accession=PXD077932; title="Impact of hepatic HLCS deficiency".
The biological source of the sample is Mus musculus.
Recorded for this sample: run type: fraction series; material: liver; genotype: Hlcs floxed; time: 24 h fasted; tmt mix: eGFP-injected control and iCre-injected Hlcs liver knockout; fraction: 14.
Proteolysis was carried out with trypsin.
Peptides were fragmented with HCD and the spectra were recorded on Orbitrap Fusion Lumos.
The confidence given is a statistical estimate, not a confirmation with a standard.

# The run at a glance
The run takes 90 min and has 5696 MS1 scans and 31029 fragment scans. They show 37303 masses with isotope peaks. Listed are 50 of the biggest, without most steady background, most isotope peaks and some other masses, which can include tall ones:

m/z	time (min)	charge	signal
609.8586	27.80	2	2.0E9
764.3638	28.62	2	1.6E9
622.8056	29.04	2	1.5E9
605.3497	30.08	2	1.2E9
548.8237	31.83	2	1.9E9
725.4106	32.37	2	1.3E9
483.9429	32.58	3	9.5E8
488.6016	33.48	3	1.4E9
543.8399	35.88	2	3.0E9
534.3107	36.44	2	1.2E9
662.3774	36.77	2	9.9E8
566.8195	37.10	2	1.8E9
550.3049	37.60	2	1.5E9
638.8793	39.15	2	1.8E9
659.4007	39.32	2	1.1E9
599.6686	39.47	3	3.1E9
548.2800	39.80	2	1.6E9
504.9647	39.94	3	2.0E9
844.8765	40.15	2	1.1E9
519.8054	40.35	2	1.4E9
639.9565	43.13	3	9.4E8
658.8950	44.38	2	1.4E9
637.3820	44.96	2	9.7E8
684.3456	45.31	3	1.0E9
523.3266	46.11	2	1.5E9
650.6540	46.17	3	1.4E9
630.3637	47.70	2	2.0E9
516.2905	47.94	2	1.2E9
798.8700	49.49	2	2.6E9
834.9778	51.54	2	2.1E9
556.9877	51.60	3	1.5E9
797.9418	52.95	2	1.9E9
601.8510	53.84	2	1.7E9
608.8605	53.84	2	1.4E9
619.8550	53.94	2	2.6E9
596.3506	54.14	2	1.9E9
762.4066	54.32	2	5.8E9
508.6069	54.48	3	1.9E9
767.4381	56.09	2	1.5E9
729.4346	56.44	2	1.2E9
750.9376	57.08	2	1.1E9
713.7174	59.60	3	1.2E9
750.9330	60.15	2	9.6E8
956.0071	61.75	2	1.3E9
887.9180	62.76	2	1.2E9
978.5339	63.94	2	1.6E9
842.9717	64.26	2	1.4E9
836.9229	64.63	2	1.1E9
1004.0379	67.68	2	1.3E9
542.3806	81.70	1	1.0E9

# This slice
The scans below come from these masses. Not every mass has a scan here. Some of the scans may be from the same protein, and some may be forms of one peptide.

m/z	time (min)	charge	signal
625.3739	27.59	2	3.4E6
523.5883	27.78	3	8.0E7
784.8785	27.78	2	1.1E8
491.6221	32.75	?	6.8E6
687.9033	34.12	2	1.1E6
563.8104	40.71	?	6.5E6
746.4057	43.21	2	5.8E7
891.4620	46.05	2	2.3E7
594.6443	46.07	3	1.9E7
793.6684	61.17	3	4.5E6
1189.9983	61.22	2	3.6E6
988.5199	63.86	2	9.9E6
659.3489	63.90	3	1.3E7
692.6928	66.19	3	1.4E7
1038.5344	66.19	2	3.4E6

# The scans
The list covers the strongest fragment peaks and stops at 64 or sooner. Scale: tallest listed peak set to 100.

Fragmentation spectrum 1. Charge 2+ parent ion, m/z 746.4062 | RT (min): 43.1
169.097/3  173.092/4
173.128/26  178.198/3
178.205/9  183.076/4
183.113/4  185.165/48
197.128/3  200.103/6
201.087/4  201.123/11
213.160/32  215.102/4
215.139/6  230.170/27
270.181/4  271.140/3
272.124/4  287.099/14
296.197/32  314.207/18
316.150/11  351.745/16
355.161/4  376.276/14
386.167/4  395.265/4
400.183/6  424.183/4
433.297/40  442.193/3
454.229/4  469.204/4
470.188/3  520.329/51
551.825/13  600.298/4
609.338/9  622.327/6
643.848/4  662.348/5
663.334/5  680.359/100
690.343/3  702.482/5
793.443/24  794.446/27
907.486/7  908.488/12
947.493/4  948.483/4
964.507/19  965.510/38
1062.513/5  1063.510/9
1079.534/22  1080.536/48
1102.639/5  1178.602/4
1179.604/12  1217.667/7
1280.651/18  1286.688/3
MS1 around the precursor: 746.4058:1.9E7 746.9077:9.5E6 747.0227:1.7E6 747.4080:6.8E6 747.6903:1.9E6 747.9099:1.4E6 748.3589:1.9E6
Call: VITVDGNIC[Carbamidomethyl]SGK[TMT6plex], firm, 99%
Protein: NADH dehydrogenase [ubiquinone] 1 alpha subcomplex subunit 10, mitochondrial (Ndufa10, Q99LC3)
Marked peaks: internal TV-28 at 173.128, internal TV-18 at 183.113, a2 at 185.165, internal IT-18 at 197.128, internal TV at 201.123, b2 at 213.160, internal VD at 215.102, internal IT at 215.139, cleaved tag at 230.170, internal VDG at 272.124, internal DGN at 287.099, b3-18 at 296.197, b3 at 314.207, internal TVD at 316.150, y1 at 376.276, internal VDGN at 386.167, b4-18 at 395.265, internal DGNI at 400.183, y2 at 433.297, y3 at 520.329, y4-18 at 662.348, y4-17 at 663.334, y4 at 680.359, y5 at 793.443, b8-18 at 794.446, y6 at 907.486, y7 at 964.507, y8-17 at 1062.513, y8 at 1079.534, y9 at 1178.602

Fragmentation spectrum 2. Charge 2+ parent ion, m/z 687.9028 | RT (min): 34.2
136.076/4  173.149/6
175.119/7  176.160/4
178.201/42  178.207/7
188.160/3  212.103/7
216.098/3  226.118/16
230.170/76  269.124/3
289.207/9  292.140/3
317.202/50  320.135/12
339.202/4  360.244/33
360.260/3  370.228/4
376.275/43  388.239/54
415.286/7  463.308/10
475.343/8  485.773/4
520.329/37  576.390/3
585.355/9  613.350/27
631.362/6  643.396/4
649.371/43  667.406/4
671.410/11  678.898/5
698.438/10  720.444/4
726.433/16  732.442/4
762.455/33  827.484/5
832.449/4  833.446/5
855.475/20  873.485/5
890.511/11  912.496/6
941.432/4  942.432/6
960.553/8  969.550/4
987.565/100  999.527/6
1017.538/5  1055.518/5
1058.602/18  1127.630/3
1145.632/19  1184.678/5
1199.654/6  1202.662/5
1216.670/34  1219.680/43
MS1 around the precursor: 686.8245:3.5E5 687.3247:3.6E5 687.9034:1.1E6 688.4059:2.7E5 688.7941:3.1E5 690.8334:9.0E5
Call: [TMT6plex]-SAPQIEGSK[TMT6plex], firm, 99%
Protein: WAS/WASL-interacting protein family member 3 (Wipf3, P0C7L0)
Marked peaks: internal PQ at 226.118, cleaved tag at 230.170, a1 at 289.207, b1 at 317.202, internal PQI at 339.202, a2 at 360.244, b2-18 at 370.228, y1 at 376.275, b2 at 388.239, y2 at 463.308, y7-17^2 at 485.773, y3 at 520.329, a4 at 585.355, b4 at 613.350, y4-18 at 631.362, y4 at 649.371, parent-18^2 at 678.898, a5 at 698.438, b5 at 726.433, y5 at 762.455, a6 at 827.484, b6 at 855.475, y6-17 at 873.485, y6 at 890.511, b7 at 912.496, y7-18 at 969.550, y7 at 987.565, b8 at 999.527, y8 at 1058.602

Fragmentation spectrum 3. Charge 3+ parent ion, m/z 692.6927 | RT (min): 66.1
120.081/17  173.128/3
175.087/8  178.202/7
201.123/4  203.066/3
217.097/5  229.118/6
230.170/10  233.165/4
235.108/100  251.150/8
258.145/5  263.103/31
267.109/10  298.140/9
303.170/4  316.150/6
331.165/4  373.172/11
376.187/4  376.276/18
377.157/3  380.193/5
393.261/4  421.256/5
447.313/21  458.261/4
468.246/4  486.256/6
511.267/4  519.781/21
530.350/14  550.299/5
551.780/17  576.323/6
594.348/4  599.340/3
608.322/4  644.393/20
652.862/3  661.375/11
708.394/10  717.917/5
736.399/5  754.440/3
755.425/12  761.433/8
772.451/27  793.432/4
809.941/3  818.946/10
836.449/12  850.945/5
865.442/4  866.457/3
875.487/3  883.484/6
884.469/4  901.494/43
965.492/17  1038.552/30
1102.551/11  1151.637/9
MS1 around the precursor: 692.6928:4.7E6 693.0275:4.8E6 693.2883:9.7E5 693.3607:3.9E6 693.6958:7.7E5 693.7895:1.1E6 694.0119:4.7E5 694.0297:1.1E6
Call: DFIDSLGLLHEQNM[Oxidation]AK[TMT6plex], firm, 99%
Protein: Eukaryotic translation initiation factor 3 subunit M (Eif3m, Q99JX4)
Marked peaks: F immonium at 120.081, internal SL-28 at 173.128, internal SL at 201.123, internal DS at 203.066, internal ID at 229.118, cleaved tag at 230.170, a2 at 235.108, internal LH at 251.150, internal SLG at 258.145, b2 at 263.103, internal HE at 267.109, internal IDS-18 at 298.140, internal IDS at 316.150, internal DSLG at 373.172, b3 at 376.187, y1 at 376.276, internal LHE at 380.193, internal GLLH at 421.256, y2 at 447.313, y7-64^2 at 519.781, y3-64 at 530.350, y7^2 at 551.780, y8-64^2 at 576.323, y3 at 594.348, y8^2 at 608.322, y4-64 at 644.393, y4 at 708.394, y12-64^2 at 761.433, y5-64 at 772.451, y12^2 at 793.432, y13-64^2 at 818.946, y5 at 836.449, y13^2 at 850.945, y6-64 at 901.494, y6 at 965.492, y7-64 at 1038.552, y7 at 1102.551, y8-64 at 1151.637

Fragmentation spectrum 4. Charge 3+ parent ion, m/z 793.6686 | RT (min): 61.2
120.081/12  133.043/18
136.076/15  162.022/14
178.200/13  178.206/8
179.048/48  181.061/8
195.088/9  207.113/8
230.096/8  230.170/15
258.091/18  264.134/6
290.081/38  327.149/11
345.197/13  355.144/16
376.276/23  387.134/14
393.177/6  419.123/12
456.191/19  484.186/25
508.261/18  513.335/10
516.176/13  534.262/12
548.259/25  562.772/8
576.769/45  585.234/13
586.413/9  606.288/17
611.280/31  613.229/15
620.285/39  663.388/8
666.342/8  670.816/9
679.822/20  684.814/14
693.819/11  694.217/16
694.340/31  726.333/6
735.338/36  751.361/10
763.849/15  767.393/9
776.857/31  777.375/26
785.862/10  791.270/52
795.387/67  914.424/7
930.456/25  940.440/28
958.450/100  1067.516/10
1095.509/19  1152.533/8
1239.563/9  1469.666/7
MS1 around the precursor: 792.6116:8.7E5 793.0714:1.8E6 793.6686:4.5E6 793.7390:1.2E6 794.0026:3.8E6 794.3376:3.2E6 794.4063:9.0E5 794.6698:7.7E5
Call: [TMT6plex]-DYWTYHGSFTTPPC[Carbamidomethyl]EEC[Carbamidomethyl], firm, 99%
Protein: Carbonic anhydrase 3 (Ca3, P16015)
Marked peaks: F immonium at 120.081, C(cam) immonium at 133.043, Y immonium at 136.076, y1 at 179.048, internal HG at 195.088, internal PC[Carbamidomethyl]-28 at 230.096, cleaved tag at 230.170, internal PC[Carbamidomethyl] at 258.091, y2-18 at 290.081, b1 at 345.197, internal PPC[Carbamidomethyl] at 355.144, internal PC[Carbamidomethyl]E at 387.134, internal GSFT at 393.177, y3-18 at 419.123, internal TPPC[Carbamidomethyl] at 456.191, internal PPC[Carbamidomethyl]E at 484.186, b2 at 508.261, internal PC[Carbamidomethyl]EE at 516.176, b6^2 at 548.259, b7^2 at 576.769, b8-18^2 at 611.280, internal PPC[Carbamidomethyl]EE at 613.229, b8^2 at 620.285, a3 at 666.342, b9-18^2 at 684.814, b9^2 at 693.819, y5 at 694.217, b3 at 694.340, b10-18^2 at 735.338, a4 at 767.393, b4-18 at 777.375, b11-18^2 at 785.862, y6 at 791.270, b4 at 795.387, a5 at 930.456, b5-18 at 940.440, b5 at 958.450, a6 at 1067.516, b6 at 1095.509, b7 at 1152.533, b8 at 1239.563, b10-18 at 1469.666

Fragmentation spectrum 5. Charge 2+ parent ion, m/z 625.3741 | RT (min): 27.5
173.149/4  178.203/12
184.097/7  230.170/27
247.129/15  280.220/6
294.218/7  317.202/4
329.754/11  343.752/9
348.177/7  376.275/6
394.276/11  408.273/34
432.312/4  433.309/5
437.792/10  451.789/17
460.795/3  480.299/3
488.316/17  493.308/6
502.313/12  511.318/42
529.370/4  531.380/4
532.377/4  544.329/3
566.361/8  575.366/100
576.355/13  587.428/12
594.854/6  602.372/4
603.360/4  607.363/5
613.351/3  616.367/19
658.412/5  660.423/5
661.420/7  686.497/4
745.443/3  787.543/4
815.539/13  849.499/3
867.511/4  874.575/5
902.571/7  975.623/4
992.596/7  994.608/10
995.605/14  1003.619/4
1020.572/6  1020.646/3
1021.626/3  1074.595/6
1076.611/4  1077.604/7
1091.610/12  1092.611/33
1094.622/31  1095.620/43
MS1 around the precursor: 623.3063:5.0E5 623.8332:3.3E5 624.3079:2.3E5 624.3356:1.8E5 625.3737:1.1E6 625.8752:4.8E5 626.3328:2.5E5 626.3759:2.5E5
Call: unidentified

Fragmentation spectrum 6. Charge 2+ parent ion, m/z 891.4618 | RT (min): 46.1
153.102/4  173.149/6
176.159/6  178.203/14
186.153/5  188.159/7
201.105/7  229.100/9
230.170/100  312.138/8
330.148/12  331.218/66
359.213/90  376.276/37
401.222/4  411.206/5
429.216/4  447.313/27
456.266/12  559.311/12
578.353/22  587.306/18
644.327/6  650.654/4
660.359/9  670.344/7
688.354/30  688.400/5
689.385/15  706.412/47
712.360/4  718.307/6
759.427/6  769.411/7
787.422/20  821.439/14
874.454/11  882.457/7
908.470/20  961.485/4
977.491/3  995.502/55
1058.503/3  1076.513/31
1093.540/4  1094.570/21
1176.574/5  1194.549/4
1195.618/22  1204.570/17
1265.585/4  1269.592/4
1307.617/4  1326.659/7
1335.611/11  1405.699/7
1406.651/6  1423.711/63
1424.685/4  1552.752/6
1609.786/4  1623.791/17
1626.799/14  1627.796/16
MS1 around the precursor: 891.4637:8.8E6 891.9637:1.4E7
Call: [TMT6plex]-EPMTVSSDQMAK[TMT6plex], firm, 99%
Protein: Carbonic anhydrase 3 (Ca3, P16015)
Marked peaks: internal PM-28 at 201.105, internal PM at 229.100, cleaved tag at 230.170, internal PMT-18 at 312.138, internal PMT at 330.148, a1 at 331.218, b1 at 359.213, y1 at 376.276, internal PMTV at 429.216, y2 at 447.313, b2 at 456.266, a3 at 559.311, y3 at 578.353, b3 at 587.306, a4 at 660.359, b4-18 at 670.344, b4 at 688.354, y4-18 at 688.400, y4-17 at 689.385, y4 at 706.412, y11^2 at 712.360, a5 at 759.427, b5-18 at 769.411, b5 at 787.422, y5 at 821.439, b6 at 874.454, parent-18^2 at 882.457, y6 at 908.470, b7 at 961.485, y7-18 at 977.491, y7 at 995.502, b8-18 at 1058.503, b8 at 1076.513, y8 at 1094.570, a9 at 1176.574, y9 at 1195.618, b9 at 1204.570, a10 at 1307.617, y10 at 1326.659, b10 at 1335.611, y11-18 at 1405.699, b11 at 1406.651, y11 at 1423.711

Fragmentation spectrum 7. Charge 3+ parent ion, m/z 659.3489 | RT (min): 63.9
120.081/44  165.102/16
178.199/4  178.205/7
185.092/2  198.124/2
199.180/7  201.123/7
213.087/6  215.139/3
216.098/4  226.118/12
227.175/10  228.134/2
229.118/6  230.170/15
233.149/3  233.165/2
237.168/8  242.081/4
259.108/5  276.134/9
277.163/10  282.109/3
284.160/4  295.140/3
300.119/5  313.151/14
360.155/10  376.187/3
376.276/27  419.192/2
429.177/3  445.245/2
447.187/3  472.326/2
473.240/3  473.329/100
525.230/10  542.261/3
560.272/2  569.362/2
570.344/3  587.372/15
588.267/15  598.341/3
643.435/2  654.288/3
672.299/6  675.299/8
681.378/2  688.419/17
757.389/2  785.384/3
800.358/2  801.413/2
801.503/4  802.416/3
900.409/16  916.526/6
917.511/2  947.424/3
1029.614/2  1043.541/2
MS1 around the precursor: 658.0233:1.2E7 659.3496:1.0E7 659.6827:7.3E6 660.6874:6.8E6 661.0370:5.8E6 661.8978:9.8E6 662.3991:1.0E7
Call: FQPQSPDFLDITNPK[TMT6plex], firm, 99%
Protein: Ubiquitin recognition factor in ER-associated degradation protein 1 (Ufd1, P70362)
Marked peaks: F immonium at 120.081, internal SP at 185.092, internal QP-28 at 198.124, internal LD-28 at 201.123, internal PD at 213.087, internal IT at 215.139, internal QS at 216.098, internal QP at 226.118, internal LD at 229.118, cleaved tag at 230.170, y2^2 at 237.168, b2-17 at 259.108, b2 at 276.134, internal SPD-18 at 282.109, internal PQS-18 at 295.140, internal SPD at 300.119, internal PQS at 313.151, internal PDF at 360.155, internal DFL at 376.187, y1 at 376.276, internal SPDF at 447.187, internal PDFL at 473.240, y2 at 473.329, internal PQSPD at 525.230, y3-18 at 569.362, y3-17 at 570.344, y3 at 587.372, internal PDFLD at 588.267, internal PQSPDF at 672.299, y4 at 688.419, b7 at 800.358, y5 at 801.503, y6 at 916.526, b8 at 947.424, y7 at 1029.614

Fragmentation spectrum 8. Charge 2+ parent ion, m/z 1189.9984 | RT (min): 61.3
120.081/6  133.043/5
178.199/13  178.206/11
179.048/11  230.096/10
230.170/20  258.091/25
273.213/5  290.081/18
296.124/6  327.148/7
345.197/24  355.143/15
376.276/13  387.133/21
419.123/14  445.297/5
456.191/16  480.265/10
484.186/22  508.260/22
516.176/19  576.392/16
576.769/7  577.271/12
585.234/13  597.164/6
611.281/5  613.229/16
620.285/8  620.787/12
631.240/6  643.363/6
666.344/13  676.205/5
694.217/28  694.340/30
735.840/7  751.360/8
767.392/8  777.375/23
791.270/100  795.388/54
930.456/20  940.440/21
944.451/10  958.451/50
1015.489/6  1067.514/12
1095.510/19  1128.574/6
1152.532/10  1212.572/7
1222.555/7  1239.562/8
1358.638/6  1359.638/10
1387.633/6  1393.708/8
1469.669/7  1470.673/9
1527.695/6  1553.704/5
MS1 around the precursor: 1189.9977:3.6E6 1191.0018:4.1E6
Same neutral mass as scan 4, in a different charge state and at about the same time. Recurring here: that scan's b5, b6, b7, b8, b8^2, y1, y5 and y6.
Call: [TMT6plex]-DYWTYHGSFTTPPC[Carbamidomethyl]EEC[Carbamidomethyl], firm, 99%
Protein: Carbonic anhydrase 3 (Ca3, P16015)
Marked peaks: F immonium at 120.081, C(cam) immonium at 133.043, y1 at 179.048, internal PC[Carbamidomethyl]-28 at 230.096, cleaved tag at 230.170, internal PC[Carbamidomethyl] at 258.091, y2-18 at 290.081, b1 at 345.197, internal PPC[Carbamidomethyl] at 355.143, internal PC[Carbamidomethyl]E at 387.133, y3-18 at 419.123, internal TPPC[Carbamidomethyl] at 456.191, a2 at 480.265, internal PPC[Carbamidomethyl]E at 484.186, b2 at 508.260, internal PC[Carbamidomethyl]EE at 516.176, y4 at 597.164, b8-18^2 at 611.281, internal PPC[Carbamidomethyl]EE at 613.229, b8^2 at 620.285, b8^2 iso1 at 620.787, a3 at 666.344, y5-18 at 676.205, y5 at 694.217, b3 at 694.340, a4 at 767.392, b4-18 at 777.375, y6 at 791.270, b4 at 795.388, a5 at 930.456, b5-18 at 940.440, b5 at 958.451, a6 at 1067.514, b6 at 1095.510, b7 at 1152.532, b8 at 1239.562, b10-18 at 1469.669, b10-18 iso1 at 1470.673

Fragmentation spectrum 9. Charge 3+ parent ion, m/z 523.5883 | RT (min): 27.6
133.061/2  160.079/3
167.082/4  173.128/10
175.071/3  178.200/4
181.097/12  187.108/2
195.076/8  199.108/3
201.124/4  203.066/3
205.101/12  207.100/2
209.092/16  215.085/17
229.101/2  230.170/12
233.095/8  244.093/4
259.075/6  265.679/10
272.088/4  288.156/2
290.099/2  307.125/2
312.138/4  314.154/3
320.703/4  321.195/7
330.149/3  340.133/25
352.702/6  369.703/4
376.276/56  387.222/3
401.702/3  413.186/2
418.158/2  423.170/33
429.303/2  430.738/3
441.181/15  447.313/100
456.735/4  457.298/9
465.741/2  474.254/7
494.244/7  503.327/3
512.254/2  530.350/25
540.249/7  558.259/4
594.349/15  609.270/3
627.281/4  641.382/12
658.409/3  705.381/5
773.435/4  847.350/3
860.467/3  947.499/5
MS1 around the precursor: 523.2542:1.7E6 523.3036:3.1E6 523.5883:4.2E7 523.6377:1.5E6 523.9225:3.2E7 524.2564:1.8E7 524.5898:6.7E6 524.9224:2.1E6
Call: EPMTVSSDQM[Oxidation]AK[TMT6plex], good, 90%
Protein: Carbonic anhydrase 3 (Ca3, P16015)
Marked peaks: internal TV-28 at 173.128, internal SS at 175.071, internal VS at 187.108, a2 at 199.108, internal TV at 201.124, internal SD at 203.066, internal MT-28 at 205.101, b2-18 at 209.092, internal MT-18 at 215.085, internal PM at 229.101, cleaved tag at 230.170, internal MT at 233.095, internal DQ at 244.093, internal SSD-18 at 272.088, internal TVS at 288.156, internal SSD at 290.099, a3 at 330.149, b3-18 at 340.133, y1 at 376.276, internal SSDQ at 418.158, y2-18 at 429.303, b4-18 at 441.181, y2 at 447.313, y3-64 at 530.350, b5-18 at 540.249, b5 at 558.259, y3 at 594.349, b6-18 at 627.281, y4-64 at 658.409, y4-17 at 705.381, y5-64 at 773.435, b8 at 847.350, y6-64 at 860.467, y7-64 at 947.499

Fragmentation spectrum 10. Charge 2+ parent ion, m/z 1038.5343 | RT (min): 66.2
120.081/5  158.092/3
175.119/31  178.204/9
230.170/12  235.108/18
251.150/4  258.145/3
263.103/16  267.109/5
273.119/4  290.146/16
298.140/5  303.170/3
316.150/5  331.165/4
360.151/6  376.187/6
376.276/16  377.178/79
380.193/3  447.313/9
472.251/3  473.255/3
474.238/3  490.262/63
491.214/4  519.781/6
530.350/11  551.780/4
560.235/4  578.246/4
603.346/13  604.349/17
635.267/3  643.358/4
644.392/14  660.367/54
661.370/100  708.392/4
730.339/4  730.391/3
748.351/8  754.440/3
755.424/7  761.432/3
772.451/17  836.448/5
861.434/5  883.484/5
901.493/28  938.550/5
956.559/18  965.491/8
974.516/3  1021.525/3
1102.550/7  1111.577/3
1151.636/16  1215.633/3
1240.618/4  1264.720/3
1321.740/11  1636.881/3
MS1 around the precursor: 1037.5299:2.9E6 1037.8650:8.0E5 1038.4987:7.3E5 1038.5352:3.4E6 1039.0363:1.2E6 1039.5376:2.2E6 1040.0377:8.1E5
The same neutral mass as scan 3, in a different charge state and at about the same time. The peaks in common include scan 3's b2, b3, y1, y2, y4, y5, y6 and y7.
Call: DFIDSLGLLHEQNM[Oxidation]AK[TMT6plex], firm, 99%
Protein: Eukaryotic translation initiation factor 3 subunit M (Eif3m, Q99JX4)
Marked peaks: F immonium at 120.081, cleaved tag at 230.170, a2 at 235.108, b2 at 263.103, b3 at 376.187, y1 at 376.276, y2 at 447.313, b4 at 491.214, y3-64 at 530.350, b5-18 at 560.235, b5 at 578.246, y4-64 at 644.392, y4 at 708.392, b7-18 at 730.339, b7 at 748.351, y5-64 at 772.451, y5 at 836.448, b8 at 861.434, y6-64 at 901.493, y6 at 965.491, b9 at 974.516, y7 at 1102.550, b10 at 1111.577, y8-64 at 1151.636, y8 at 1215.633, b11 at 1240.618, y9-64 at 1264.720, y10-64 at 1321.740, y13-64 at 1636.881

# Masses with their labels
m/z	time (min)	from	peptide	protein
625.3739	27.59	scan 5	no label	-
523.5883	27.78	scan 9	EPMTVSSDQM[Oxidation]AK[TMT6plex]	Ca3
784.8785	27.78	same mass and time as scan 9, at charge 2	EPMTVSSDQM[Oxidation]AK[TMT6plex]	Ca3
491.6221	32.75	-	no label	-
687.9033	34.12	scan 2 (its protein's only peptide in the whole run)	[TMT6plex]-SAPQIEGSK[TMT6plex]	Wipf3 (rests on one peptide)
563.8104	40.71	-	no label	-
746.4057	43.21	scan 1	VITVDGNIC[Carbamidomethyl]SGK[TMT6plex]	Ndufa10
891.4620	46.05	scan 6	[TMT6plex]-EPMTVSSDQMAK[TMT6plex]	Ca3
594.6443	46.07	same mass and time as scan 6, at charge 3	[TMT6plex]-EPMTVSSDQMAK[TMT6plex]	Ca3
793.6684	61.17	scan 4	[TMT6plex]-DYWTYHGSFTTPPC[Carbamidomethyl]EEC[Carbamidomethyl]	Ca3
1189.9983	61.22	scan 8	[TMT6plex]-DYWTYHGSFTTPPC[Carbamidomethyl]EEC[Carbamidomethyl]	Ca3
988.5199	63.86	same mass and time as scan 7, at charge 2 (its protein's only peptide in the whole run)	FQPQSPDFLDITNPK[TMT6plex]	Ufd1 (rests on one peptide)
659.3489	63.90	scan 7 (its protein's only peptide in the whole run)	FQPQSPDFLDITNPK[TMT6plex]	Ufd1 (rests on one peptide)
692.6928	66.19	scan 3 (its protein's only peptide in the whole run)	DFIDSLGLLHEQNM[Oxidation]AK[TMT6plex]	Eif3m (rests on one peptide)
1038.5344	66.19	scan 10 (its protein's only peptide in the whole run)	DFIDSLGLLHEQNM[Oxidation]AK[TMT6plex]	Eif3m (rests on one peptide)

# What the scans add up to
- Scans 4, 6, 8 and 9: 2 peptides of Carbonic anhydrase 3 (Ca3, P16015). These scans cover residues 189-205 and 213-224 of its 260 residues.